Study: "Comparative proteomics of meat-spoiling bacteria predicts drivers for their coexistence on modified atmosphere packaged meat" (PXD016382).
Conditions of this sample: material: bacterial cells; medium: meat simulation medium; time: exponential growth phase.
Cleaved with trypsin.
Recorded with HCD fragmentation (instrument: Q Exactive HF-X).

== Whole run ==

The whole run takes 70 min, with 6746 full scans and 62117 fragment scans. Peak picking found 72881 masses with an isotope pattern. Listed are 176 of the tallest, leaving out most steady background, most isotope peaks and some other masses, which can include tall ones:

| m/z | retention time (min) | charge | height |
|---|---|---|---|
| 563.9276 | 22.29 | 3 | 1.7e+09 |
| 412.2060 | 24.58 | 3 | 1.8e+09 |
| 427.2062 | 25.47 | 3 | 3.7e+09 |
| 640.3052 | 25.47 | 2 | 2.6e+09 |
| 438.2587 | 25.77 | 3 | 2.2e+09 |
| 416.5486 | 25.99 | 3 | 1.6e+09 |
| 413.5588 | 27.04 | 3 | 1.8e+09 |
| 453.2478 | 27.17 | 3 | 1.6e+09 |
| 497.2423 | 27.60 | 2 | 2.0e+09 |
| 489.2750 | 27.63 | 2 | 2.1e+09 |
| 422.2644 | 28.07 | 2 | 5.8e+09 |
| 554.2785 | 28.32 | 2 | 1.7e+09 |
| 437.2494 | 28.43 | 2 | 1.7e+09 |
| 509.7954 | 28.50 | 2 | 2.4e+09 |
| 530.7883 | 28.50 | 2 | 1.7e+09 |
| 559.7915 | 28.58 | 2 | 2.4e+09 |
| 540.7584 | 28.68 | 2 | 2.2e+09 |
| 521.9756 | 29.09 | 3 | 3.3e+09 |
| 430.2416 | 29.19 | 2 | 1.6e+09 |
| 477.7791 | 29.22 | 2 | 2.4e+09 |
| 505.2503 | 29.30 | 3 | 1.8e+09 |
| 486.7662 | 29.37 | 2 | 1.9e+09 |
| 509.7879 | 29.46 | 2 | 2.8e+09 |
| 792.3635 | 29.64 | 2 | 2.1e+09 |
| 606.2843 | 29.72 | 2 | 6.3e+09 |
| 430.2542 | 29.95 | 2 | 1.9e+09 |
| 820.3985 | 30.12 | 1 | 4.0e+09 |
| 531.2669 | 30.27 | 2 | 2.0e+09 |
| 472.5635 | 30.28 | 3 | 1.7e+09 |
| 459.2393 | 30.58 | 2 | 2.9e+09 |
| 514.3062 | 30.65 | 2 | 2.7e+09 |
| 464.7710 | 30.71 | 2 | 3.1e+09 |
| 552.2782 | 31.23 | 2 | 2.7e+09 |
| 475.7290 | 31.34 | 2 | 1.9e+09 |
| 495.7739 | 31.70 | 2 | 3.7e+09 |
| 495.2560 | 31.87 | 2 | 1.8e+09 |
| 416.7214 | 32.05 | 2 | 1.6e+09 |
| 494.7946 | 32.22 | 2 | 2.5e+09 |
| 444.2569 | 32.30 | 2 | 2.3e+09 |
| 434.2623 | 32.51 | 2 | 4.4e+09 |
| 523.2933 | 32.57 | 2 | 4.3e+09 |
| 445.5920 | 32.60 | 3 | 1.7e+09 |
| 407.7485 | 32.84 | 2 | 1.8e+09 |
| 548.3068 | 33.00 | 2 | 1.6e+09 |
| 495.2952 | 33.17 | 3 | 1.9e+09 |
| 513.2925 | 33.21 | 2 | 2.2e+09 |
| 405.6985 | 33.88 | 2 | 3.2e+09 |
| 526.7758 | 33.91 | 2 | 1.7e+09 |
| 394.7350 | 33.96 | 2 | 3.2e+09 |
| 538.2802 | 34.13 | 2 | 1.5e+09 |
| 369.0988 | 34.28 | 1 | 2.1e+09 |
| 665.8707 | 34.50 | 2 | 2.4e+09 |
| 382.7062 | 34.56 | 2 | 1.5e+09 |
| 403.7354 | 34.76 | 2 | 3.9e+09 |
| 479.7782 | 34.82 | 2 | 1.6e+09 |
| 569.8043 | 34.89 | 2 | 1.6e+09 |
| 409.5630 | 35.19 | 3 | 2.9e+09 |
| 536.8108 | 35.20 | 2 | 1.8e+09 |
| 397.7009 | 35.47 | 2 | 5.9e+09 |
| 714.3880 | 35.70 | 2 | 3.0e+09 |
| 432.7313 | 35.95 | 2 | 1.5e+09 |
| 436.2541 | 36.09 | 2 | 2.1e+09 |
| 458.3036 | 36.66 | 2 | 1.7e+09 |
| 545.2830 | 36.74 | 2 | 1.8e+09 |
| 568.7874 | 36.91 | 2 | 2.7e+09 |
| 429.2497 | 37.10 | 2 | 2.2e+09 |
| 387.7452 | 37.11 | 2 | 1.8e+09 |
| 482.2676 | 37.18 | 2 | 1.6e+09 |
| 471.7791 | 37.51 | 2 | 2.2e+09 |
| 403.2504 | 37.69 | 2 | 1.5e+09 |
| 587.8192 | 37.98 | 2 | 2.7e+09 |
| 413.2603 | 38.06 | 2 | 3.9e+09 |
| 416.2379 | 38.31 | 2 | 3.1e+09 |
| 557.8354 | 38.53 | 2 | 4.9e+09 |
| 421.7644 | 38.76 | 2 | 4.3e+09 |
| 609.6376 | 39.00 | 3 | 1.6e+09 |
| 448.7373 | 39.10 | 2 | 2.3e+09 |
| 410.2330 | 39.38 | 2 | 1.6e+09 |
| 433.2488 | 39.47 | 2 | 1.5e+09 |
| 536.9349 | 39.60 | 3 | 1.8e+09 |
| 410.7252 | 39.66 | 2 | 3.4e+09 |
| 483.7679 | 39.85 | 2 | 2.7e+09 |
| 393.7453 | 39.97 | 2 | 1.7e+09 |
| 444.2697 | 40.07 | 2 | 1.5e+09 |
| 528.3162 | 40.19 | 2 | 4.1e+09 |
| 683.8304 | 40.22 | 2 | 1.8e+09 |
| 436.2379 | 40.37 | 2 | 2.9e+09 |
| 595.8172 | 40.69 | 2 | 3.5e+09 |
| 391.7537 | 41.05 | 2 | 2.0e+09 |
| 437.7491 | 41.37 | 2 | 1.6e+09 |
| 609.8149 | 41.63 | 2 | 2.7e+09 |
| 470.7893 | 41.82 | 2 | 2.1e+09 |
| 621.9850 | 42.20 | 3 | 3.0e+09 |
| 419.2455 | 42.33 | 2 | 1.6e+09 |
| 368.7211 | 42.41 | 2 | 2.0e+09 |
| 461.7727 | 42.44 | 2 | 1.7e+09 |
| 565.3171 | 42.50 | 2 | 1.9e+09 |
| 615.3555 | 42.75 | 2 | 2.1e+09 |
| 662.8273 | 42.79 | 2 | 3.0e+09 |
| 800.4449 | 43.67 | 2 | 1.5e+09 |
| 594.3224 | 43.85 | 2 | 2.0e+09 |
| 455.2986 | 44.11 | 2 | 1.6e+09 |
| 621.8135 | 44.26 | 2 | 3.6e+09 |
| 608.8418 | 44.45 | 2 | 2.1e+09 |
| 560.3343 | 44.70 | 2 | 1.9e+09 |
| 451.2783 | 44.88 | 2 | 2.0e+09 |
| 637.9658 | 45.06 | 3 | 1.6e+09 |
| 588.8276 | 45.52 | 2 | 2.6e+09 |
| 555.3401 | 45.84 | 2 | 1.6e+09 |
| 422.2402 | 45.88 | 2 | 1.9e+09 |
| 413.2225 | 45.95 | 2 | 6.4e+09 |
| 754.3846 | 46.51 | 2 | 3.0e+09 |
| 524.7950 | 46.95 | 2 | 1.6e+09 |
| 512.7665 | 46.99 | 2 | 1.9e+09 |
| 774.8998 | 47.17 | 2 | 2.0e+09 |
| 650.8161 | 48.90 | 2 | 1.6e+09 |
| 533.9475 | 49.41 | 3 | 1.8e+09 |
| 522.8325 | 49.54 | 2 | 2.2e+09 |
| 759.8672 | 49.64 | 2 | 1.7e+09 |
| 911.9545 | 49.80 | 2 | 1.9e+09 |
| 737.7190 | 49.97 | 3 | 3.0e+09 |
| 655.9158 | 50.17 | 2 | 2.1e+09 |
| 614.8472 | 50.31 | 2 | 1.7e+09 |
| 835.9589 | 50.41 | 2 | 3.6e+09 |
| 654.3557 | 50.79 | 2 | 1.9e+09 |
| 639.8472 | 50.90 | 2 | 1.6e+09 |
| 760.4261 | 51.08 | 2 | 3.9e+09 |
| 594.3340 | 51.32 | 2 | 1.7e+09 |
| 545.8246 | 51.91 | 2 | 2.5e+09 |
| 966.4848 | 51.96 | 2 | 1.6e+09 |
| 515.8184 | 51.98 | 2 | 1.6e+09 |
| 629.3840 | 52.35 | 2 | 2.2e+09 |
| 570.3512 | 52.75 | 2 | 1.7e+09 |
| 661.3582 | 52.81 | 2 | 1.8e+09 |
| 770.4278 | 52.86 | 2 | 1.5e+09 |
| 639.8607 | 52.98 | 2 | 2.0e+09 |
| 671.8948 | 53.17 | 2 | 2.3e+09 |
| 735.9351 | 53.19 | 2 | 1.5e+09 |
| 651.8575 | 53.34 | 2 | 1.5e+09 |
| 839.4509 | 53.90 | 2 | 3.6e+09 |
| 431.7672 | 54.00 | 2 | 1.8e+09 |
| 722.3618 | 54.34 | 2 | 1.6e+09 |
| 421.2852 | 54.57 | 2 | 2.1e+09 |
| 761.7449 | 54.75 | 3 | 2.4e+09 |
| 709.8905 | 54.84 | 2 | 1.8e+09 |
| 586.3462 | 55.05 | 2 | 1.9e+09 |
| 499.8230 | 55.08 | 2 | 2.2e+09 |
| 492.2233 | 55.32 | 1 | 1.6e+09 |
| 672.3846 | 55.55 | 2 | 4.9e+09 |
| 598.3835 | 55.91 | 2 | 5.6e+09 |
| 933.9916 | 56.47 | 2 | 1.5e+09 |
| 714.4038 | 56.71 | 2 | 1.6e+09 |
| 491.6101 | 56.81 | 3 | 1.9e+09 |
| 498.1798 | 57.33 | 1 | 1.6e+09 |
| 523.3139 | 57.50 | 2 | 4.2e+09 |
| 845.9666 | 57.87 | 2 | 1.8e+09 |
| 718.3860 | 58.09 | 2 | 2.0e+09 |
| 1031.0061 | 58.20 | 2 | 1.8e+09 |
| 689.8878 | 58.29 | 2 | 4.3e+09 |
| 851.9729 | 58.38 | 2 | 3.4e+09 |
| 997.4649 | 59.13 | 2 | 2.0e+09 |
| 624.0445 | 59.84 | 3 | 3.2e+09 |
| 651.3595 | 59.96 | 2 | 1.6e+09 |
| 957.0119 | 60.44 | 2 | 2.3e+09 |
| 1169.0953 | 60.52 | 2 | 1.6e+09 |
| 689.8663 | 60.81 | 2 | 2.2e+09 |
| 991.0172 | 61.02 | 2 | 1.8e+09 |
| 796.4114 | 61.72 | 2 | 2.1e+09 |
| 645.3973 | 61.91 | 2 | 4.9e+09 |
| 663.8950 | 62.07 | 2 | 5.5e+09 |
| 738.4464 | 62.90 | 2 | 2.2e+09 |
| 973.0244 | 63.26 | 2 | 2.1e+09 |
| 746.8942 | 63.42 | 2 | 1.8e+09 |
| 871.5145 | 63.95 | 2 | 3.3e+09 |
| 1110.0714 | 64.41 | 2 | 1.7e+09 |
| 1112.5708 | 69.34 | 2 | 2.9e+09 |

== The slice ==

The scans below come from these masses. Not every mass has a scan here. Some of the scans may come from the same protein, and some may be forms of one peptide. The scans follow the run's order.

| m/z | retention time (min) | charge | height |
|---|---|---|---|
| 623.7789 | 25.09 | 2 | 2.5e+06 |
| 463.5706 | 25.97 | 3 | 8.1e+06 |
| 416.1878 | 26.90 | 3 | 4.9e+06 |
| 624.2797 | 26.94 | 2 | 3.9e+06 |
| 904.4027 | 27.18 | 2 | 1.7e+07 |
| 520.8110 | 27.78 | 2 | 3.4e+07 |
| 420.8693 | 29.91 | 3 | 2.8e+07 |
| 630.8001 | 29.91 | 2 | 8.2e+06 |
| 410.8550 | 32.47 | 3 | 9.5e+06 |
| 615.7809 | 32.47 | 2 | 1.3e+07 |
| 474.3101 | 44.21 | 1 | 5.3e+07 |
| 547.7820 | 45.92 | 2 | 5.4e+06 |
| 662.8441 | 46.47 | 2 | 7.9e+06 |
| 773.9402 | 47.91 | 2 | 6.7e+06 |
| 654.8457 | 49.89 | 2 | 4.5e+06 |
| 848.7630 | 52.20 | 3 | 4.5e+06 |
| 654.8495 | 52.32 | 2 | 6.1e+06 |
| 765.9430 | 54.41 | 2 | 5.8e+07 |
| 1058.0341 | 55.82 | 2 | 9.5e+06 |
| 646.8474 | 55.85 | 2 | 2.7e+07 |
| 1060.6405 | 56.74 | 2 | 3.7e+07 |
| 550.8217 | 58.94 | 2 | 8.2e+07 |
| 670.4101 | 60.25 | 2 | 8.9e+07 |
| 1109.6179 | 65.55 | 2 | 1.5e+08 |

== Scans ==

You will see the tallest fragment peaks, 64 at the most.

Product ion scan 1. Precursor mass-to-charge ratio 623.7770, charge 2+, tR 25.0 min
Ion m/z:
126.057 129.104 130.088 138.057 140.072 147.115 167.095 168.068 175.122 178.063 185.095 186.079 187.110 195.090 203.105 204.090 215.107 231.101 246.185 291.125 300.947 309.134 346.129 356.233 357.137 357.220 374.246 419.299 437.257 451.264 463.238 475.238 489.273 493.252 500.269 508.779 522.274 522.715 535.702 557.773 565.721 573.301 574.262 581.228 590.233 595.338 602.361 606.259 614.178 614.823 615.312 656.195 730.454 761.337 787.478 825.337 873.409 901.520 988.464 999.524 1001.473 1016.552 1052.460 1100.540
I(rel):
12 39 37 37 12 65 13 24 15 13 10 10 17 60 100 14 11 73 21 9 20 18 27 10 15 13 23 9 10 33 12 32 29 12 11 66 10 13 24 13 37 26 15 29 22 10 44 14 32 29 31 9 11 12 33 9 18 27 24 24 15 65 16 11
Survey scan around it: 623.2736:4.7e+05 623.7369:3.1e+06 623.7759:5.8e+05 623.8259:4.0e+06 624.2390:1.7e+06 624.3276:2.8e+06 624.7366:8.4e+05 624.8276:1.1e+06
Putative peptide: GHNLEENM[Oxidation]MR - tentative or GHNLEENMM[Oxidation]R - tentative
The site of the modification is ambiguous.
Source protein: acetyl-CoA carboxytransferase (CKN69_07785, A0A5F0MU19)
Fragment assignments for the first candidate: 195.09 [b2]; 988.46 [y8-CH4SO]; 309.13 [b3]; 1052.46 [y8]; 175.12 [y1]; 167.10 [a2]; 761.34 [y6-CH4SO]; 825.34 [y6]; 291.13 [b3-H2O]
Apparently also in the isolation window: TEDNGKLDQVK/2 at m/z 623.83, with 147.12 [y1]; 231.10 [b2]; 246.19 [y2]; 346.13 [b3]; 374.25 [y3]; 489.27 [y4]; 602.36 [y5]; 730.45 [y6]; 787.48 [y7]; 873.41 [b8]; 901.52 [y8]; 1001.47 [b9]; 1016.55 [y9]; 1100.54 [b10]

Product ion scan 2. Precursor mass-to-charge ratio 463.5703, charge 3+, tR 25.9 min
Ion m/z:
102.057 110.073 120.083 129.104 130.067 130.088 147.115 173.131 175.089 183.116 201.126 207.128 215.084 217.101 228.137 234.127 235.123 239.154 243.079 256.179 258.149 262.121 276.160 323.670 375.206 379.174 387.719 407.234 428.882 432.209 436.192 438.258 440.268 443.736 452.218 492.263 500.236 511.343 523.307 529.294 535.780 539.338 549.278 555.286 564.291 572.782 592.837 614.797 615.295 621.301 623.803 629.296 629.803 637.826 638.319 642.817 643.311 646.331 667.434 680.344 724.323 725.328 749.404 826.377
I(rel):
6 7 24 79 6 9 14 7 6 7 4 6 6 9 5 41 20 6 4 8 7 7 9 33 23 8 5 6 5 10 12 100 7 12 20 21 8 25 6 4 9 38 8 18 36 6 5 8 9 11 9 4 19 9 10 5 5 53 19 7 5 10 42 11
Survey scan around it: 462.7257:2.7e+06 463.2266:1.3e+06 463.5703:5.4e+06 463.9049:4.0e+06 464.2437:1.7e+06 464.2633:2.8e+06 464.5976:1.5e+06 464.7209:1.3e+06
Putative peptide: NFGSPHPEGYRK - confident
Source protein: acetyl-CoA carboxytransferase (CKN69_07785, A0A5F0MU19)
Fragment assignments: 129.10 [y1-H2O]; 749.40 [y6]; 234.13 [a2]; 564.29 [y10++]; 120.08 [Imm-F]; 375.21 [y6++]; 492.26 [y8++]; 555.29 [y10-H2O++]; 147.12 [y1]; 443.74 [y7++]; 130.09 [y1-NH3]; 535.78 [y9++]; 637.83 [y11++]; 262.12 [b2]; 110.07 [Imm-H]; 523.31 [y4]; 102.06 [Imm-E]

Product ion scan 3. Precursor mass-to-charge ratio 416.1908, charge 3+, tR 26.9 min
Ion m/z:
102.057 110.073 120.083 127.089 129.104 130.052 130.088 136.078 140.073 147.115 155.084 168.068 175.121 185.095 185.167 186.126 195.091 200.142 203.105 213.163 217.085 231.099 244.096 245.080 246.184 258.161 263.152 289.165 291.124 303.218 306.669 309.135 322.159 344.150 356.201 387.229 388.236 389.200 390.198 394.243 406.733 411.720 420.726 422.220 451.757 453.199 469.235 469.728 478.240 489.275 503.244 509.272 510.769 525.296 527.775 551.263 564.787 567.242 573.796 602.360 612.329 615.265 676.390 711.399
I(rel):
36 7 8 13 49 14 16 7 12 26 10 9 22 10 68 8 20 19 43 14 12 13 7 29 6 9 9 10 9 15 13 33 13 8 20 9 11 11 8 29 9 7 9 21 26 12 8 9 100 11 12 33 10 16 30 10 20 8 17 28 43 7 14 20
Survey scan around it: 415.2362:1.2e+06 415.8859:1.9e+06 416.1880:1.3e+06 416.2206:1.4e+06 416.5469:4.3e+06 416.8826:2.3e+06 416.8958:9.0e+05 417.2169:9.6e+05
Putative peptide: GHNLEENMM[Oxidation]R - leaning or GHNLEENM[Oxidation]MR - doubtful
The site of the modification is ambiguous.
Source protein: acetyl-CoA carboxytransferase (CKN69_07785, A0A5F0MU19)
Fragment assignments for the first candidate: 102.06 [Imm-E]; 309.14 [b3]; 175.12 [y1]; 422.22 [b4]; 195.09 [b2]; 322.16 [y2]; 503.24 [y4-CH4SO]; 453.20 [y3]; 389.20 [y3-CH4SO]; 551.26 [b5]; 258.16 [y2-CH4SO]; 291.12 [b3-H2O]; 567.24 [y4]; 110.07 [Imm-H]

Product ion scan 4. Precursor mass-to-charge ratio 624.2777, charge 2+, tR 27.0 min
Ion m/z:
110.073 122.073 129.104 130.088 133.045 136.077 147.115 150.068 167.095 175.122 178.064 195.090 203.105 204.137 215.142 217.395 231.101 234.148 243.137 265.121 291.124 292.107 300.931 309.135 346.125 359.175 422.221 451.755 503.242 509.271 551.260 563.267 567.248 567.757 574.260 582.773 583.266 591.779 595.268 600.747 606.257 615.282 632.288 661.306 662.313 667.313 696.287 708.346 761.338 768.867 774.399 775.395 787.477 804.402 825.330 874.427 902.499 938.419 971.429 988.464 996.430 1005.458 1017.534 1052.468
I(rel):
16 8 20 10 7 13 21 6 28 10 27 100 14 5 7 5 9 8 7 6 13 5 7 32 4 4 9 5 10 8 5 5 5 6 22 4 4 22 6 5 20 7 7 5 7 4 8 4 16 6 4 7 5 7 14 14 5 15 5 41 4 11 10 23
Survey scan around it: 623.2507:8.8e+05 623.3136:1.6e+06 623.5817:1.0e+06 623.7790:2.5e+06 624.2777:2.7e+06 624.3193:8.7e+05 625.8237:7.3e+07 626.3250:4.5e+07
Putative peptide: GHNLEENMM[Oxidation]R at M+1 - tentative or GHNLEENM[Oxidation]MR at M+1 - tentative
The site of the modification is ambiguous.
Source protein: acetyl-CoA carboxytransferase (CKN69_07785, A0A5F0MU19)
Fragment assignments for the first candidate: 195.09 [b2]; 988.46 [y8-CH4SO]; 309.14 [b3]; 167.10 [a2]; 1052.47 [y8]; 591.78 [p-CH4SO++]; 761.34 [y6-CH4SO]; 110.07 [Imm-H]; 938.42 [y7]; 825.33 [y6]; 291.12 [b3-H2O]; 175.12 [y1]; 422.22 [b4]; 696.29 [y5]; 632.29 [y5-CH4SO]; 595.27 [y9++]; 567.25 [y4]; 563.27 [y9-CH4SO++]; 292.11 [b3-NH3]; 551.26 [b5]

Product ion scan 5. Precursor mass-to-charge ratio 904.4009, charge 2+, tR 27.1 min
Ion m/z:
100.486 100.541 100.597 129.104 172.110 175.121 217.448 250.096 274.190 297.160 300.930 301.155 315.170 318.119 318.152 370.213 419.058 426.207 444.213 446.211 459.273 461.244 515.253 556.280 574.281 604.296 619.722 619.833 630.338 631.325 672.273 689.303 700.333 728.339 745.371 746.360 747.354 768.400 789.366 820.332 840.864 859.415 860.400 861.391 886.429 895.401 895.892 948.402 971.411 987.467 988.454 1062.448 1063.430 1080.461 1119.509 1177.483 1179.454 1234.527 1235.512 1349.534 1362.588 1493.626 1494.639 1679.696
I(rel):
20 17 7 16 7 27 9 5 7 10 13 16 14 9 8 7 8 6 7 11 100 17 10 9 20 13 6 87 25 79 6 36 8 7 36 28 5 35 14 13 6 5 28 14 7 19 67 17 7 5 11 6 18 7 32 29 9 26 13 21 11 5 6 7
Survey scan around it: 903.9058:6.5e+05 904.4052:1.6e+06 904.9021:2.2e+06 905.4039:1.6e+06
Putative peptide: KGDMQDM[Oxidation]QNNGNGQVR - doubtful
Fragment assignments: 459.27 [y4]; 895.89 [p-NH3++]; 175.12 [y1]; 630.34 [y6]; 1349.53 [b12]; 895.40 [p-H2O++]; 301.16 [b3]; 274.19 [y2]; 1679.70 [y15]

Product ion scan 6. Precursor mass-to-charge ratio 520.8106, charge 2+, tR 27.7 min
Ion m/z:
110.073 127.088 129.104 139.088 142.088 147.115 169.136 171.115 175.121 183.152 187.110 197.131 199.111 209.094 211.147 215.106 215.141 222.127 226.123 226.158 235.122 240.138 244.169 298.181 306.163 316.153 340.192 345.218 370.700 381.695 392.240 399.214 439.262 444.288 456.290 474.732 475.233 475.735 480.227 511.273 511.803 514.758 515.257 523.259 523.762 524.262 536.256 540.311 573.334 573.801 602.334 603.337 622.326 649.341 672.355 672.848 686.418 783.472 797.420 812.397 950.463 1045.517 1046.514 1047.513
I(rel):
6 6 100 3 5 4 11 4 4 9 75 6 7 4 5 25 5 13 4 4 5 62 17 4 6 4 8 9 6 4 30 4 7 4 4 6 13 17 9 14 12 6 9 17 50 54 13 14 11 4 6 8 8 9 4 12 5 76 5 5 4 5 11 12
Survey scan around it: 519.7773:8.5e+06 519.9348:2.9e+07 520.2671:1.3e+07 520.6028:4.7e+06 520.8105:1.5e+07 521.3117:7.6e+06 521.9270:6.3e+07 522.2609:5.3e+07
Putative peptide: EKPIEVTPK - confident
Source protein: DNA-binding response regulator (CKN69_00360, A0A2R7ZY20)
Fragment assignments: 129.10 [y1-H2O]; 783.47 [y7]; 240.14 [b2-H2O]; 392.24 [y7++]; 244.17 [y2]; 540.31 [PIEVT internal]; 511.80 [p-H2O++]; 573.33 [y5]; 345.22 [y3]; 340.19 [b6-NH3++]; 439.26 [PIEV internal]; 686.42 [y6]; 147.12 [y1]; 226.16 [y2-H2O]; 298.18 [VTP internal]; 456.29 [y8++]; 444.29 [y4]

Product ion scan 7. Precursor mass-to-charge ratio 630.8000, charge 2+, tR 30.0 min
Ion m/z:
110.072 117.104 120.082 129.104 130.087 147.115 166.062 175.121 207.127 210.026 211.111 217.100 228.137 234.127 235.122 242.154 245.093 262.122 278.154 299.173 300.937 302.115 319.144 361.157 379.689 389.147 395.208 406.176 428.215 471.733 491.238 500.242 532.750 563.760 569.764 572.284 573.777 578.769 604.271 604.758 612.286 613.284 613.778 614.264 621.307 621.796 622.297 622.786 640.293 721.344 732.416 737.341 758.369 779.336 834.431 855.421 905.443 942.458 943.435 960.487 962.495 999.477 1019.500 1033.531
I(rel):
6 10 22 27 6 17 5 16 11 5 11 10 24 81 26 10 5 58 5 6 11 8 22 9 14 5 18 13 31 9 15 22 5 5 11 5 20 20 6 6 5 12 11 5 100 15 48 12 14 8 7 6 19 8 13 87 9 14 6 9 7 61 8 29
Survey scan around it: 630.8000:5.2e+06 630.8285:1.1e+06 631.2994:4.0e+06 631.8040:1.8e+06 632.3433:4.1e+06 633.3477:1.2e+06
Against scan 2, the neutral mass is about 128.10 Da lighter. Shared peaks include scan 2's b2. Shifted by that mass, divided by the ion's charge: that scan's y4 to 395.21 (y3 here), y6 to 621.31 (y5 here), y7++ to 379.69 (y6++ here), y8++ to 428.22 (y7++ here), y9++ to 471.73 (y8++ here).
Putative peptide: NFGSPHPEGYR - confident
Source protein: acetyl-CoA carboxytransferase (CKN69_07785, A0A5F0MU19)
Fragment assignments: 621.31 [y5]; 855.42 [y7]; 234.13 [a2]; 999.48 [y9]; 262.12 [b2]; 428.22 [y7++]; 235.12 [PH internal]; 319.14 [b3]; 500.24 [y9++]; 120.08 [Imm-F]; 573.78 [y10++]; 758.37 [y6]; 395.21 [y3]; 175.12 [y1]; 621.80 [p-H2O++]; 491.24 [y9-H2O++]; 379.69 [y6++]; 942.46 [y8]; 640.29 [b6]; 406.18 [b4]; 207.13 [PH-CO internal]; 471.73 [y8++]; 302.12 [b3-NH3]; 110.07 [Imm-H]; 737.34 [b7]; 245.09 [b2-NH3]; 389.15 [b4-NH3]

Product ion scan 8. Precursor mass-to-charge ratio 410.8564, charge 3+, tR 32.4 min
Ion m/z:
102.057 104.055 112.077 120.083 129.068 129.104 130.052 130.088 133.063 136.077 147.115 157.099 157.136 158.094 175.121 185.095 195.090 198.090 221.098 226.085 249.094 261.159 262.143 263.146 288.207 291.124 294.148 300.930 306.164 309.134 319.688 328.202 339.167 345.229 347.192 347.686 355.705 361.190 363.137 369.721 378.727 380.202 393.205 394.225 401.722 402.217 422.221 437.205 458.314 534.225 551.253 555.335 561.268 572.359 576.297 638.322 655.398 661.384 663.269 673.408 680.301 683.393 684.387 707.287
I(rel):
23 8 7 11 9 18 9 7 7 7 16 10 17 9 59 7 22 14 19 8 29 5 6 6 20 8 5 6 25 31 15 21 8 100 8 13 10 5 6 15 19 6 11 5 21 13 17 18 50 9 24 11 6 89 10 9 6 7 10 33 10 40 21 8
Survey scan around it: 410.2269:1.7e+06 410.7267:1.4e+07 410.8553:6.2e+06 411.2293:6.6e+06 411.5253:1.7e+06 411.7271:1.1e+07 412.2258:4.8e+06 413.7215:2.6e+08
Putative peptide: GHNLEENMMR - confident
Source protein: acetyl-CoA carboxytransferase (CKN69_07785, A0A5F0MU19)
Fragment assignments: 175.12 [y1]; 309.13 [b3]; 306.16 [y2]; 551.25 [y4]; 102.06 [Imm-E]; 195.09 [b2]; 437.21 [y3]; 422.22 [b4]; 663.27 [y5-NH3]; 158.09 [y1-NH3]; 534.23 [y4-NH3]; 104.06 [Imm-M]; 291.12 [b3-H2O]; 394.23 [a4]
Apparently also in the isolation window: M[Oxidation]TNLGIR/2 at m/z 410.73, with 249.09 [b2]; 288.21 [y2]; 345.23 [y3]; 363.14 [b3]; 458.31 [y4]; 572.36 [y5]; 673.41 [y6]

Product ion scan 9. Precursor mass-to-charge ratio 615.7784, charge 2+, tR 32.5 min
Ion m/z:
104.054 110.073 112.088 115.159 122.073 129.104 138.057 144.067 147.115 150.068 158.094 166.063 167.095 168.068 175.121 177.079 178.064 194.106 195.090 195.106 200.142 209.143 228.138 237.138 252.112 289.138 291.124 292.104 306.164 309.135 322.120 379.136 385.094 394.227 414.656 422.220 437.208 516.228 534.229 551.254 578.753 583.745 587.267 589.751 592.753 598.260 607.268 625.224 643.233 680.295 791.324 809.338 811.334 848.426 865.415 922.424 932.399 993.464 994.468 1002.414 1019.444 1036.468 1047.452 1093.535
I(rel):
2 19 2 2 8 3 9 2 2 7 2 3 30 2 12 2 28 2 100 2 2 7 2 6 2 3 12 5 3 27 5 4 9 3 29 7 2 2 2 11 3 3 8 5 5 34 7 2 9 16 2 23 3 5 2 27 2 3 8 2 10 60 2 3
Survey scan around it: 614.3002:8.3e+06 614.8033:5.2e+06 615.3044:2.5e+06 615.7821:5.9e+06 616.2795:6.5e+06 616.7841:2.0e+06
Same neutral mass as scan 8, at another charge and at about the same time. Shared peaks include that scan's b2, b3, b4, y1, y2 and y3.
Putative peptide: GHNLEENMMR - confident
Source protein: acetyl-CoA carboxytransferase (CKN69_07785, A0A5F0MU19)
Fragment assignments: 195.09 [b2]; 1036.47 [y8]; 167.10 [a2]; 309.14 [b3]; 922.42 [y7]; 809.34 [y6]; 110.07 [Imm-H]; 680.30 [y5]; 175.12 [y1]; 291.12 [b3-H2O]; 1019.44 [y8-NH3]; 587.27 [y9++]; 607.27 [p-NH3++]; 422.22 [b4]; 292.10 [b3-NH3]; 394.23 [a4]; 578.75 [y9-NH3++]; 306.16 [y2]; 289.14 [y2-NH3]; 252.11 [HN internal]; 228.14 [NL internal]; 437.21 [y3]; 177.08 [b2-H2O]; 791.32 [y6-H2O]; 104.05 [Imm-M]; 158.09 [y1-NH3]; 200.14 [NL-CO internal]; 112.09 [Imm-R-NH3]

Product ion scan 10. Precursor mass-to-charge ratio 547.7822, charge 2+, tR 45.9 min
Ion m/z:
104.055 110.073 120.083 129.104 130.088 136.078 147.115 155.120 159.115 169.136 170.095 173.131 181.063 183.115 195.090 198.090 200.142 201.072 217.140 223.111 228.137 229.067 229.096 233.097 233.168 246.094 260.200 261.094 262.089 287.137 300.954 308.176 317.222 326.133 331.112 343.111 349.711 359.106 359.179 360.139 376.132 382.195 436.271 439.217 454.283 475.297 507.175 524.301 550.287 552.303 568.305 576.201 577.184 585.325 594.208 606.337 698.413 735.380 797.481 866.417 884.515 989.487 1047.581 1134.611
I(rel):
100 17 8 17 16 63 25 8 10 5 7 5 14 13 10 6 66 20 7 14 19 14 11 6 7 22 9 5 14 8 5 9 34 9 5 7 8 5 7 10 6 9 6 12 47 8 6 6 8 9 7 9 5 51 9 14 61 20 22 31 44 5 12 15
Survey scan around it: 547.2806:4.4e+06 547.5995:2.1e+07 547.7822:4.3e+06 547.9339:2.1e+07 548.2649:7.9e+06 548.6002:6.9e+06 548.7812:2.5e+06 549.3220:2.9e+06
Putative peptide: NLMEMSQLK at M+1 - confident
Source protein: acetyl-CoA carboxytransferase (CKN69_07785, A0A5F0MU19)
Fragment assignments: 104.06 [Imm-M]; 200.14 [a2]; 866.42 [y7]; 147.12 [y1]; 735.38 [y6]; 228.14 [b2]; 129.10 [y1-H2O]; 130.09 [y1-NH3]; 606.34 [y5]; 260.20 [y2]; 475.30 [y4]; 359.18 [b3]

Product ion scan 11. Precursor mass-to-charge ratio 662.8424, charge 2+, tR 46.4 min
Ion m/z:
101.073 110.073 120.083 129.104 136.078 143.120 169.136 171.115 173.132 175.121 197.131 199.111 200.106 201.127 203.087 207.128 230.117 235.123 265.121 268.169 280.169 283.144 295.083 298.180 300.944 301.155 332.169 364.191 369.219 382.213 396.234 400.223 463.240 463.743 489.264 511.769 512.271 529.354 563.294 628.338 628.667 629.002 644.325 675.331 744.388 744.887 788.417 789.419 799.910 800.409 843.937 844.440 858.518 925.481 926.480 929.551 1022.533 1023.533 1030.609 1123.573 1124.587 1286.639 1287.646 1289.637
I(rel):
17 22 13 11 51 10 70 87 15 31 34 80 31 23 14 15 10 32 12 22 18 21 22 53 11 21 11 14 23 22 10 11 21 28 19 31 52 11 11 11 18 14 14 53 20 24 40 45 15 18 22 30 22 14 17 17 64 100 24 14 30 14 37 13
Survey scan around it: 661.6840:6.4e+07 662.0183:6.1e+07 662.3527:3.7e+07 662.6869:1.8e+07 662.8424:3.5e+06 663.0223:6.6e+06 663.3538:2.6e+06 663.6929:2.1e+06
Putative peptide: M[Oxidation]M[Oxidation]TASEIVALAR - fairly confident
Source protein: acetyl-CoA carboxytransferase (CKN69_07785, A0A5F0MU19)
Fragment assignments: 175.12 [y1]; 1030.61 [y10]; 858.52 [y8]; 295.08 [b2]; 929.55 [y9]; 529.35 [y5]
Apparently also in the isolation window: TPVAQTVYTPHLGEWQR/3 at m/z 661.68, with 199.11 [b2]; 298.18 [b3]; 369.22 [b4]; 489.26 [y3]; 675.33 [y5]; 788.42 [y6]; 925.48 [y7]; 1022.53 [y8]

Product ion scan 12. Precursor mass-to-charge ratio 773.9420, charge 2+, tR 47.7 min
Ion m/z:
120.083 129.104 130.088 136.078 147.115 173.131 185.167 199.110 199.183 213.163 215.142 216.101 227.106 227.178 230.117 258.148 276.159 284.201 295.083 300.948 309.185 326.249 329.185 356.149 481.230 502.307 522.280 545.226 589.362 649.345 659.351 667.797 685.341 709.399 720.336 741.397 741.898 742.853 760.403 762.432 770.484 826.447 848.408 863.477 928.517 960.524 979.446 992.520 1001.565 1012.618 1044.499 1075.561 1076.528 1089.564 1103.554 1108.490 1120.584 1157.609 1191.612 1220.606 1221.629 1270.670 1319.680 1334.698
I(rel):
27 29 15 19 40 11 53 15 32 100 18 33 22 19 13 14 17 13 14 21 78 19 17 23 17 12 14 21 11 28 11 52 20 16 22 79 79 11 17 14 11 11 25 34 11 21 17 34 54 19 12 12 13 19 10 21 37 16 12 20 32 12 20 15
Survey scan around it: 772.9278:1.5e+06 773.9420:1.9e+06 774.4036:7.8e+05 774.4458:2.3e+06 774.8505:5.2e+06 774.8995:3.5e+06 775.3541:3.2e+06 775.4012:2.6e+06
Putative peptide: VLLTQETIM[Oxidation]QNLK - confident
Source protein: acetyl-CoA carboxytransferase (CKN69_07785, A0A5F0MU19)
Fragment assignments: 213.16 [b2]; 185.17 [a2]; 147.12 [y1]; 1120.58 [y9]; 863.48 [y7]; 992.52 [y8]; 1221.63 [y10]; 129.10 [y1-H2O]; 649.35 [y5]; 326.25 [b3]; 130.09 [y1-NH3]; 762.43 [y6]; 1270.67 [b11-NH3]; 502.31 [y4]; 928.52 [y8-CH4SO]; 659.35 [y11-NH3++]; 1103.55 [y9-NH3]
Apparently also in the isolation window: SQLMESITNEQLR/2 at m/z 774.90, with 216.10 [b2]; 329.19 [b3]; 760.40 [y6]; 960.52 [y8]; 1089.56 [y9]; 1220.61 [y10]

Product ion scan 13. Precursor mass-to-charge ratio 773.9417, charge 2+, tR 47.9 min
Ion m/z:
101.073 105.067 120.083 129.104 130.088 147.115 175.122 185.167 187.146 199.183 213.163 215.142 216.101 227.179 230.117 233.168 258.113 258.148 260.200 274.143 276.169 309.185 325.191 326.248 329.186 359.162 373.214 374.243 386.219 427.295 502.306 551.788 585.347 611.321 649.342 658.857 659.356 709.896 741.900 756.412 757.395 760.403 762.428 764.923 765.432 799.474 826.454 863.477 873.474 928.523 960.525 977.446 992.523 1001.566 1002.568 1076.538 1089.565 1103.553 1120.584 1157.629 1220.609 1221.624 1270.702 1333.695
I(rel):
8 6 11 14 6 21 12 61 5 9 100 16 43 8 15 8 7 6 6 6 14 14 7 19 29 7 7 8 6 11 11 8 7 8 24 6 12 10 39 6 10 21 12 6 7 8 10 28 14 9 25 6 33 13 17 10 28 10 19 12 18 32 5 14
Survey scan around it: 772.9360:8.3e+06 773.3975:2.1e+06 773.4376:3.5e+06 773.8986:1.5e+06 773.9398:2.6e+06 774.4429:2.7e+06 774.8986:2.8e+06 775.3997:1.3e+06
The same precursor as scan 12 and at about the same time. The peaks in common include that scan's y1, y4, y5, y6, y7, y8, y9 and y10.
Putative peptide: VLLTQETIM[Oxidation]QNLK - confident
Source protein: acetyl-CoA carboxytransferase (CKN69_07785, A0A5F0MU19)
Fragment assignments: 213.16 [b2]; 185.17 [a2]; 992.52 [y8]; 1221.62 [y10]; 863.48 [y7]; 649.34 [y5]; 147.12 [y1]; 1120.58 [y9]; 326.25 [b3]; 215.14 [LT internal]; 230.12 [TQ internal]; 129.10 [y1-H2O]; 762.43 [y6]; 1157.63 [y10-CH4SO]; 502.31 [y4]; 427.30 [b4]; 1103.55 [y9-NH3]; 928.52 [y8-CH4SO]; 199.18 [LL-CO internal]; 799.47 [y7-CH4SO]; 551.79 [y9-H2O++]; 374.24 [y3]; 611.32 [y10++]; 101.07 [Imm-Q]; 227.18 [LL internal]; 585.35 [y5-CH4SO]; 765.43 [p-NH3++]; 359.16 [TQE internal]; 258.11 [QE internal]; 658.86 [y11-H2O++]; 260.20 [y2]; 130.09 [y1-NH3]; 187.15 [LT-CO internal]
Apparently also in the isolation window: SQLMESITNEQLR/2 at m/z 774.90, with 175.12 [y1]; 216.10 [b2]; 329.19 [b3]; 659.36 [y5]; 760.40 [y6]; 960.53 [y8]; 1089.57 [y9]; 1220.61 [y10]; 1333.70 [y11]

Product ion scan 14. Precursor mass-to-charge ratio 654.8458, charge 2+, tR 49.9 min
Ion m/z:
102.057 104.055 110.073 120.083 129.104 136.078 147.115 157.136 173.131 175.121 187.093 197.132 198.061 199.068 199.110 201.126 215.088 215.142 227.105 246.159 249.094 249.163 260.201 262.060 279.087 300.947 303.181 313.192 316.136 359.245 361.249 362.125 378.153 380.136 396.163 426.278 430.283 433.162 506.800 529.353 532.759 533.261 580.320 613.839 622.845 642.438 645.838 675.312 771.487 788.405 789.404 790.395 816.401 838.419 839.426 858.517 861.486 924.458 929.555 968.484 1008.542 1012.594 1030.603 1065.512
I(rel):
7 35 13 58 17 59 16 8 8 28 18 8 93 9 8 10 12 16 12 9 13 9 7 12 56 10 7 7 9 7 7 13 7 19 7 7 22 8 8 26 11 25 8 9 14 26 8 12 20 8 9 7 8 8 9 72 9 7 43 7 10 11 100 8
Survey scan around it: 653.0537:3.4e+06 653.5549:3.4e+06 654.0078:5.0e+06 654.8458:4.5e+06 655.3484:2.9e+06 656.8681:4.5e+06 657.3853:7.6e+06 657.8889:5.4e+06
Against scan 11, the neutral mass is about 15.99 Da lighter. The peaks in common include that scan's y1, y5, y8, y9 and y10. Moved by the same mass: scan 11's b2 to 279.09.
Putative peptide: MM[Oxidation]TASEIVALAR - leaning or M[Oxidation]MTASEIVALAR - doubtful
The site of the modification is ambiguous.
Source protein: acetyl-CoA carboxytransferase (CKN69_07785, A0A5F0MU19)
Fragment assignments for the first candidate: 1030.60 [y10]; 858.52 [y8]; 279.09 [b2]; 929.56 [y9]; 104.06 [Imm-M]; 175.12 [y1]; 529.35 [y5]; 642.44 [y6]; 430.28 [y4]; 771.49 [y7]; 380.14 [b3]; 622.85 [p-CH4SO++]; 362.13 [b3-H2O]; 249.09 [M[Oxidation]T internal]; 215.09 [b2-CH4SO]; 1012.59 [y10-H2O]; 316.14 [b3-CH4SO]; 246.16 [y2]; 506.80 [y10-H2O++]; 645.84 [p-H2O++]; 580.32 [y11-H2O++]; 433.16 [b4-H2O]; 102.06 [Imm-E]; 359.25 [y3]

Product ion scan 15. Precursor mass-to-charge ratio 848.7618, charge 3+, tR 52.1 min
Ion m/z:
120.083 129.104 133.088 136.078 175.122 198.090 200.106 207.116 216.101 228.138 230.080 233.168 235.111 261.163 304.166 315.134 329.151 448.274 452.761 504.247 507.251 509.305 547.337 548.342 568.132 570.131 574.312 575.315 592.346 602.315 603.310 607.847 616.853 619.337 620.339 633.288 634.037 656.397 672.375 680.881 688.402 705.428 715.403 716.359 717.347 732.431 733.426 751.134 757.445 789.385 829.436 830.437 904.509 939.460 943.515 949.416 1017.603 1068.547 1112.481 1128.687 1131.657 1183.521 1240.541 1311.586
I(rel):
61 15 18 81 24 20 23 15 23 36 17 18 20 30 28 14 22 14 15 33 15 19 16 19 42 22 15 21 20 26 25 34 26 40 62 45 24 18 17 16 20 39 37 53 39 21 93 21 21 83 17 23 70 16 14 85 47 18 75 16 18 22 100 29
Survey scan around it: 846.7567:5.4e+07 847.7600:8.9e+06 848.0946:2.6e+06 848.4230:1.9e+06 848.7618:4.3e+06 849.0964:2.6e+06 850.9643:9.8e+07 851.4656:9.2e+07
Putative peptide: FGRPVVTFINTAGAYC[Carbamidomethyl]GVEAEER at M+1 - confident
Source protein: acetyl-CoA carboxytransferase (CKN69_07785, A0A5F0MU19)
Fragment assignments: 1240.54 [y11]; 949.42 [y8]; 789.39 [y7]; 136.08 [Imm-Y]; 1112.48 [y9]; 904.51 [b8]; 120.08 [Imm-F]; 1017.60 [b9]; 633.29 [y5]; 228.14 [IN internal]; 607.85 [b11-H2O++]; 504.25 [y4]; 261.16 [FI internal]; 1311.59 [y12]; 304.17 [y2]; 616.85 [b11++]; 175.12 [y1]; 200.11 [AGA internal]; 216.10 [NT internal]; 1183.52 [y10]; 757.45 [b7]; 198.09 [NT-H2O internal]; 235.11 [AY internal]; 509.31 [b9++]; 1131.66 [b10]; 233.17 [FI-CO internal]; 656.40 [b6]; 680.88 [b13++]; 452.76 [b8++]; 207.12 [AY-CO internal]

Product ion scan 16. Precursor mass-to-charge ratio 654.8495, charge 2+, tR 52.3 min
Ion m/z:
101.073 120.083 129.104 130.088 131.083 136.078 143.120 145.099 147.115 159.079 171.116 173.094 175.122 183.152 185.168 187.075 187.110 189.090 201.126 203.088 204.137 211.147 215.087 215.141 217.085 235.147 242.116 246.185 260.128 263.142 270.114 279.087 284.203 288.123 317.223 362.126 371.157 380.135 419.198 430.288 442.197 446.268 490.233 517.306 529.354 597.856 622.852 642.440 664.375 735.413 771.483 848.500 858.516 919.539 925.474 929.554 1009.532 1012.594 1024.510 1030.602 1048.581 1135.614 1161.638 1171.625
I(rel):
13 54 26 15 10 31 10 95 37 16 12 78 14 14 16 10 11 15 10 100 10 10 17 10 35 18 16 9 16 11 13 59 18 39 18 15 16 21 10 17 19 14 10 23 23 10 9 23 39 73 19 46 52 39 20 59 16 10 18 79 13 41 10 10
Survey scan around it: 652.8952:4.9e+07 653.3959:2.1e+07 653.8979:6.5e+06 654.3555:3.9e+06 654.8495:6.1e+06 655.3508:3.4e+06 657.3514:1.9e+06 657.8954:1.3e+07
Putative peptide: M[Oxidation]MTASEIVALAR - tentative or MM[Oxidation]TASEIVALAR - tentative
The site of the modification is ambiguous.
Source protein: acetyl-CoA carboxytransferase (CKN69_07785, A0A5F0MU19)
Fragment assignments for the first candidate: 1030.60 [y10]; 279.09 [b2]; 929.55 [y9]; 858.52 [y8]; 288.12 [ASE internal]; 529.35 [y5]; 642.44 [y6]; 380.14 [b3]; 771.48 [y7]; 430.29 [y4]; 215.09 [b2-CH4SO]; 260.13 [TAS internal]; 242.12 [TAS-H2O internal]; 362.13 [b3-H2O]; 175.12 [y1]; 270.11 [ASE-H2O internal]; 1161.64 [y11]; 1012.59 [y10-H2O]

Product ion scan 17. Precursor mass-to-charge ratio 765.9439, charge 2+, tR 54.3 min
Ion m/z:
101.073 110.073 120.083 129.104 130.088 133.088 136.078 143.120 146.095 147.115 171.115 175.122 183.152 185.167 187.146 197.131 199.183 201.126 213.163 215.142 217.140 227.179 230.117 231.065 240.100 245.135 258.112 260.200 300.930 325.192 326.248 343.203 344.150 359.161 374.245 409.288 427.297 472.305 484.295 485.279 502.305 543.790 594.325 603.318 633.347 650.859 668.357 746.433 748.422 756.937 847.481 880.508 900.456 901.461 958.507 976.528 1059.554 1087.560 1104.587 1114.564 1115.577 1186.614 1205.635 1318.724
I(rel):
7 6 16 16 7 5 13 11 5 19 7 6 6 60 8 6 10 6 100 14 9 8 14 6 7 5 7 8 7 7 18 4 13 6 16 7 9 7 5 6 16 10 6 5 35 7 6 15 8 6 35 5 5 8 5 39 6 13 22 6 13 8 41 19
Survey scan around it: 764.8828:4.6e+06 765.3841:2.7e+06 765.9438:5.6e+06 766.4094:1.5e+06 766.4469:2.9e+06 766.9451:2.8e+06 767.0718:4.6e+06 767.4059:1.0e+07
Against scan 13, this peptide measures about 16.00 Da lighter. Shared peaks include scan 13's b2, b3, b4, y1, y2, y3 and y4. Shifted by that mass: that scan's y5 to 633.35, y6 to 746.43, y7 to 847.48, y8 to 976.53, y9 to 1104.59.
Putative peptide: VLLTQETIMQNLK - confident
Source protein: acetyl-CoA carboxytransferase (CKN69_07785, A0A5F0MU19)
Fragment assignments: 213.16 [b2]; 185.17 [a2]; 1205.64 [y10]; 976.53 [y8]; 633.35 [y5]; 847.48 [y7]; 1104.59 [y9]; 147.12 [y1]; 1318.72 [y11]; 326.25 [b3]; 502.31 [y4]; 129.10 [y1-H2O]; 374.25 [y3]; 746.43 [y6]; 230.12 [TQ internal]; 215.14 [LT internal]; 1087.56 [y9-NH3]; 199.18 [LL-CO internal]; 543.79 [y9-H2O++]; 217.14 [IM-CO internal]; 427.30 [b4]; 260.20 [y2]; 187.15 [LT-CO internal]; 227.18 [LL internal]; 258.11 [QE internal]; 130.09 [y1-NH3]; 240.10 [QE-H2O internal]; 650.86 [y11-H2O++]; 101.07 [Imm-Q]; 409.29 [b4-H2O]; 325.19 [LTQ-H2O internal]; 359.16 [TQE internal]; 197.13 [LT-H2O internal]; 485.28 [y4-NH3]; 756.94 [p-H2O++]; 958.51 [y8-H2O]; 603.32 [y10++]; 484.30 [y4-H2O]; 245.14 [IM internal]; 343.20 [LTQ internal]

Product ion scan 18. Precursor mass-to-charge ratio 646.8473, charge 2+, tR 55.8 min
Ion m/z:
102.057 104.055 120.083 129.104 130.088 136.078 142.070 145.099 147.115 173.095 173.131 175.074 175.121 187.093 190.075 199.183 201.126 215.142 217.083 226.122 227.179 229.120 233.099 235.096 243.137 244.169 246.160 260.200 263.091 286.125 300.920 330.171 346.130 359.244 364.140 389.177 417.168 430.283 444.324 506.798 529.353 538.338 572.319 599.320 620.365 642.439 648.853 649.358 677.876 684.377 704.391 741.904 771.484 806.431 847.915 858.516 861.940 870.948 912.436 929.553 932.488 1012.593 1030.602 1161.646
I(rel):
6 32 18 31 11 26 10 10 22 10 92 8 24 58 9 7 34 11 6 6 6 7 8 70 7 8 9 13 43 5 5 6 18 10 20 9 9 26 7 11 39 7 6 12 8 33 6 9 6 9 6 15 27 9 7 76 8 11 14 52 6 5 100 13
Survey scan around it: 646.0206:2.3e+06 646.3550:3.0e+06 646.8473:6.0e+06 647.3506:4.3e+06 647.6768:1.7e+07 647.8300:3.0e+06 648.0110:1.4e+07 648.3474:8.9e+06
Against scan 11, this peptide measures about 31.99 Da lighter. Recurring here: scan 11's y1, y5, y8, y9 and y10. Moved by the same mass: that scan's b2 to 263.09.
Putative peptide: MMTASEIVALAR - confident
Source protein: acetyl-CoA carboxytransferase (CKN69_07785, A0A5F0MU19)
Fragment assignments: 1030.60 [y10]; 858.52 [y8]; 235.10 [a2]; 929.55 [y9]; 263.09 [b2]; 529.35 [y5]; 642.44 [y6]; 104.06 [Imm-M]; 771.48 [y7]; 430.28 [y4]; 175.12 [y1]; 364.14 [b3]; 346.13 [b3-H2O]; 1161.65 [y11]; 215.14 [EI-CO internal]; 506.80 [y10-H2O++]; 173.10 [TA internal]; 145.10 [TA-CO internal]; 359.24 [y3]; 417.17 [b4-H2O]; 246.16 [y2]; 233.10 [MT internal]; 243.14 [EI internal]; 102.06 [Imm-E]; 330.17 [SEI internal]; 217.08 [SE internal]; 572.32 [y11-H2O++]; 1012.59 [y10-H2O]

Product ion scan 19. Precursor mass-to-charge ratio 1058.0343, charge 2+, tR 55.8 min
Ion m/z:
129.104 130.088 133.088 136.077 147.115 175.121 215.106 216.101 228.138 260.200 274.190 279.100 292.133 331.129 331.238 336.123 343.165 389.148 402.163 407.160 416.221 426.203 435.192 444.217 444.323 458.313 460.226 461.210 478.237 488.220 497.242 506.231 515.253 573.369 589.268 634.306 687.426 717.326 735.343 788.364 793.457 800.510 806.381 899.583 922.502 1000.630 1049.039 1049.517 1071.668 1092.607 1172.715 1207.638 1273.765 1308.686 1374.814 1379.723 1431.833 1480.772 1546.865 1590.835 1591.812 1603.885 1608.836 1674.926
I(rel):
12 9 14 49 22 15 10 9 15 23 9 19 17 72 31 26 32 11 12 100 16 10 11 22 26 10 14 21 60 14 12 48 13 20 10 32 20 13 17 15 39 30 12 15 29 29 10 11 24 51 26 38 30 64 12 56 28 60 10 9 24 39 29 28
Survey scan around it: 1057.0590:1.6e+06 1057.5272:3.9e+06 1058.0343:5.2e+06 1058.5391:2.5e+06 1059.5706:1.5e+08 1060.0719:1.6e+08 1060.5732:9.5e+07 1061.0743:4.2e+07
Putative peptide: AGYDVQTATDGLEGYELALK at M+1 - confident
Source protein: DNA-binding response regulator (CKN69_00360, A0A2R7ZY20)
Fragment assignments: 407.16 [b4]; 1308.69 [y12]; 478.24 [a5]; 1480.77 [y14]; 1379.72 [y13]; 1092.61 [y10]; 136.08 [Imm-Y]; 506.23 [b5]; 793.46 [y7]; 1207.64 [y11]; 343.17 [DVQ internal]; 331.24 [y3]; 922.50 [y8]; 1608.84 [y15]; 444.32 [y4]; 336.12 [GYD internal]; 1591.81 [y15-NH3]; 260.20 [y2]; 444.22 [DVQT internal]; 147.12 [y1]; 573.37 [y5]; 279.10 [YD internal]; 292.13 [b3]; 735.34 [b7]; 788.36 [b8-H2O]; 228.14 [VQ internal]; 488.22 [b5-H2O]; 717.33 [b7-H2O]; 806.38 [b8]; 129.10 [y1-H2O]; 435.19 [GYDV internal]; 389.15 [b4-H2O]; 215.11 [DV internal]; 130.09 [y1-NH3]; 1590.84 [y15-H2O]

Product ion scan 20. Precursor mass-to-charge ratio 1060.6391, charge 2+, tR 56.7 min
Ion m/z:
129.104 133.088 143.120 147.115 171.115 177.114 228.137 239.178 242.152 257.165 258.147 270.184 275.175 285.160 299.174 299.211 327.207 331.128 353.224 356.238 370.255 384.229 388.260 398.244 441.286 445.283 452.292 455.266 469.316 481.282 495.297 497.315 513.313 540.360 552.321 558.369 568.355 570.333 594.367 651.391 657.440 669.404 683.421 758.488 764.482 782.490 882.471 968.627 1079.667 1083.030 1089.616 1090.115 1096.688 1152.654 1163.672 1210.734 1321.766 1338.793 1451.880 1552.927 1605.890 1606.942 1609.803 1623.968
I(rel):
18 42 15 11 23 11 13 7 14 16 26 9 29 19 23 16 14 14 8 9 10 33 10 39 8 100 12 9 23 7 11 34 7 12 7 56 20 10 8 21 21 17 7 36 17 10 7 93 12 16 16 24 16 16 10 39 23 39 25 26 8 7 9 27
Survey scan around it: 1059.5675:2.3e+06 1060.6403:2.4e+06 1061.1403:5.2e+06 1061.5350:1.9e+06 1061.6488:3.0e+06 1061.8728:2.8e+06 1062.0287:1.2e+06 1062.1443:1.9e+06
Putative peptide: AVVGGIATLQNQPITVIGIQK - confident
Source protein: acetyl-CoA carboxytransferase (CKN69_07785, A0A5F0MU19)
Fragment assignments: 445.28 [y4]; 968.63 [y9]; 558.37 [y5]; 1210.73 [y11]; 1338.79 [y12]; 758.49 [y7]; 497.32 [b6]; 384.23 [b5]; 275.18 [y2]; 1623.97 [y15]; 1552.93 [y14]; 258.15 [y2-NH3]; 1451.88 [y13]; 299.17 [GIQ internal]; 1321.77 [y12-NH3]; 171.12 [b2]; 657.44 [y6]; 651.39 [b8-H2O]; 568.36 [b7]; 129.10 [y1-H2O]; 669.40 [b8]; 764.48 [b9-H2O]; 299.21 [a4]; 1096.69 [y10]; 257.17 [y2-H2O]; 1152.65 [b12]; 143.12 [a2]; 242.15 [LQ internal]; 327.21 [b4]; 228.14 [GGI internal]; 540.36 [a7]; 1079.67 [y10-NH3]; 147.12 [y1]; 388.26 [y3]; 782.49 [b9]; 270.18 [b3]; 1606.94 [y15-NH3]

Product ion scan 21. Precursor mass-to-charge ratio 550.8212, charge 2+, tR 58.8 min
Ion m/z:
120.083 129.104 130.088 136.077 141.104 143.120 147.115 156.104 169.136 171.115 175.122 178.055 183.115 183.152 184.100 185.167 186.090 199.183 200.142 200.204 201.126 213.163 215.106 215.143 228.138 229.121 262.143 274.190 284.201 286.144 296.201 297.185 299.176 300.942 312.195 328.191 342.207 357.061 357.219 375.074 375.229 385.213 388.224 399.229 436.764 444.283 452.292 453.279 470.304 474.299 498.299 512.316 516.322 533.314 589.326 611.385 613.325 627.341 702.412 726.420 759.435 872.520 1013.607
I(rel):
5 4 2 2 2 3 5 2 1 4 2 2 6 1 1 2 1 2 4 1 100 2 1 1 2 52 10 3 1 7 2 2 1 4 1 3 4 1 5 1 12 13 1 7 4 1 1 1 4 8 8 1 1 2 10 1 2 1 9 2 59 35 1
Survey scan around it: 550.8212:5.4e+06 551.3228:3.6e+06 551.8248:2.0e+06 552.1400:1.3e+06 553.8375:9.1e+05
Putative peptide: DLLGLDVIDK - confident
Source protein: acetyl-CoA carboxytransferase (CKN69_07785, A0A5F0MU19)
Fragment assignments: 201.13 [a2]; 759.44 [y7]; 229.12 [b2]; 872.52 [y8]; 385.21 [GLDV internal]; 375.23 [y3]; 589.33 [y5]; 262.14 [y2]; 702.41 [y6]; 474.30 [y4]; 399.23 [b4]; 286.14 [GLD internal]; 357.22 [y3-H2O]; 147.12 [y1]; 342.21 [b3]; 436.76 [y8++]; 171.12 [LG internal]; 129.10 [y1-H2O]; 143.12 [LG-CO internal]; 328.19 [LDV internal]; 726.42 [b7]; 185.17 [VI-CO internal]; 130.09 [y1-NH3]; 213.16 [VI internal]; 627.34 [b6]; 215.11 [DV internal]; 284.20 [LLG internal]; 512.32 [b5]
Apparently also in the isolation window: NLANIIVEVVAKPGSK/3 at m/z 551.34, with 228.14 [b2]; 299.18 [b3]; 388.22 [y4]; 516.32 [y5]; 1013.61 [y10]

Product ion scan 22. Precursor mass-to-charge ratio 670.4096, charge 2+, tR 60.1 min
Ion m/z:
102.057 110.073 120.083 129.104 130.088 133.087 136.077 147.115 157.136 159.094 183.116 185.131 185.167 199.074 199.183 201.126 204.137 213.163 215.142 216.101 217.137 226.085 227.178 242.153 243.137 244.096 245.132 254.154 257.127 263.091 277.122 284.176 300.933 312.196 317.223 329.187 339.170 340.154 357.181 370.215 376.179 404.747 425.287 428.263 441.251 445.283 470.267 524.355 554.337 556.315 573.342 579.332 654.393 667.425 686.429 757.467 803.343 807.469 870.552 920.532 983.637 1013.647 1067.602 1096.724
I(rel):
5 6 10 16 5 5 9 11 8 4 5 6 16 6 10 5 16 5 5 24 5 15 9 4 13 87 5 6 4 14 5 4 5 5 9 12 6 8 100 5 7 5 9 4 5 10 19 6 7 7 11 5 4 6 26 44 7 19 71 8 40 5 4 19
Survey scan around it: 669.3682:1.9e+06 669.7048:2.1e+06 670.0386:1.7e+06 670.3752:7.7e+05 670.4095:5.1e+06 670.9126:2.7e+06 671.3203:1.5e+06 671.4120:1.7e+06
Putative peptide: NELILALQQLGK - confident
Source protein: acetyl-CoA carboxytransferase (CKN69_07785, A0A5F0MU19)
Fragment assignments: 357.18 [b3]; 244.10 [b2]; 870.55 [y8]; 757.47 [y7]; 983.64 [y9]; 686.43 [y6]; 216.10 [a2]; 470.27 [b4]; 1096.72 [y10]; 204.14 [y2]; 129.10 [y1-H2O]; 226.09 [b2-H2O]; 243.14 [EL internal]; 329.19 [a3]; 573.34 [y5]; 147.12 [y1]; 445.28 [y4]; 199.18 [LI-CO internal]; 317.22 [y3]; 227.18 [LI internal]; 157.14 [LA-CO internal]; 340.15 [b3-NH3]; 556.32 [y5-NH3]; 185.13 [LA internal]; 339.17 [b3-H2O]; 215.14 [EL-CO internal]; 130.09 [y1-NH3]; 441.25 [ALQQ internal]; 370.22 [LQQ internal]; 102.06 [Imm-E]; 257.13 [QQ internal]; 242.15 [LQ internal]; 654.39 [b6]

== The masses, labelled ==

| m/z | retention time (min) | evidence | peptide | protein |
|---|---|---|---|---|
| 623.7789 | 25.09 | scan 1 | GHNLEENM[Oxidation]MR (site uncertain) | acetyl-CoA carboxytransferase (A0A5F0MU19) |
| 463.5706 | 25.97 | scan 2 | NFGSPHPEGYRK | acetyl-CoA carboxytransferase (A0A5F0MU19) |
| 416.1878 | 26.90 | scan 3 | GHNLEENMM[Oxidation]R (site uncertain) | acetyl-CoA carboxytransferase (A0A5F0MU19) |
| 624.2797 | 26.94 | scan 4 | GHNLEENMM[Oxidation]R at M+1 (site uncertain) | acetyl-CoA carboxytransferase (A0A5F0MU19) |
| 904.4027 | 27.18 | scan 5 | KGDMQDM[Oxidation]QNNGNGQVR (only a guess) | - |
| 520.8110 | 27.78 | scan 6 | EKPIEVTPK | DNA-binding response regulator (A0A2R7ZY20) |
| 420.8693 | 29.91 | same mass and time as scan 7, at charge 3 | NFGSPHPEGYR | acetyl-CoA carboxytransferase (A0A5F0MU19) |
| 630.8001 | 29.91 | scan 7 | NFGSPHPEGYR | acetyl-CoA carboxytransferase (A0A5F0MU19) |
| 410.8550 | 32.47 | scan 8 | GHNLEENMMR | acetyl-CoA carboxytransferase (A0A5F0MU19) |
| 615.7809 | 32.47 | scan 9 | GHNLEENMMR | acetyl-CoA carboxytransferase (A0A5F0MU19) |
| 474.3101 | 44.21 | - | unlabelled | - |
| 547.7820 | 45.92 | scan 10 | NLMEMSQLK at M+1 | acetyl-CoA carboxytransferase (A0A5F0MU19) |
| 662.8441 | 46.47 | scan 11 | M[Oxidation]M[Oxidation]TASEIVALAR | acetyl-CoA carboxytransferase (A0A5F0MU19) |
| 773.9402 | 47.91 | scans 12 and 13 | VLLTQETIM[Oxidation]QNLK | acetyl-CoA carboxytransferase (A0A5F0MU19) |
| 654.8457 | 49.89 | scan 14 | MM[Oxidation]TASEIVALAR (site uncertain) | acetyl-CoA carboxytransferase (A0A5F0MU19) |
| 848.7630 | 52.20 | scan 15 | FGRPVVTFINTAGAYC[Carbamidomethyl]GVEAEER at M+1 | acetyl-CoA carboxytransferase (A0A5F0MU19) |
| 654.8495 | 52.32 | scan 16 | M[Oxidation]MTASEIVALAR (site uncertain) | acetyl-CoA carboxytransferase (A0A5F0MU19) |
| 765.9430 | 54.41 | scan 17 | VLLTQETIMQNLK | acetyl-CoA carboxytransferase (A0A5F0MU19) |
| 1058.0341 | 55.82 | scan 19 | AGYDVQTATDGLEGYELALK at M+1 | DNA-binding response regulator (A0A2R7ZY20) |
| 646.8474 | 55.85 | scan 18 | MMTASEIVALAR | acetyl-CoA carboxytransferase (A0A5F0MU19) |
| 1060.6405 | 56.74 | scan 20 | AVVGGIATLQNQPITVIGIQK | acetyl-CoA carboxytransferase (A0A5F0MU19) |
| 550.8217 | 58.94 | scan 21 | DLLGLDVIDK | acetyl-CoA carboxytransferase (A0A5F0MU19) |
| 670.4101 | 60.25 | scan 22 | NELILALQQLGK | acetyl-CoA carboxytransferase (A0A5F0MU19) |
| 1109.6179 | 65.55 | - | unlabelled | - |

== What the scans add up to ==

- Scans 1, 2, 3, 4, 7, 8, 9, 10, 11, 12, 13, 14, 15, 16, 17, 18, 20, 21 and 22: 10 peptides of acetyl-CoA carboxytransferase (CKN69_07785, A0A5F0MU19). These scans cover residues 1-12, 44-86, 97-119, 128-136, 201-210 and 219-243 of its 260 residues.
- Scans 6 and 19: 2 peptides of DNA-binding response regulator (CKN69_00360, A0A2R7ZY20). These scans cover residues 24-43 and 158-166 of its 238 residues.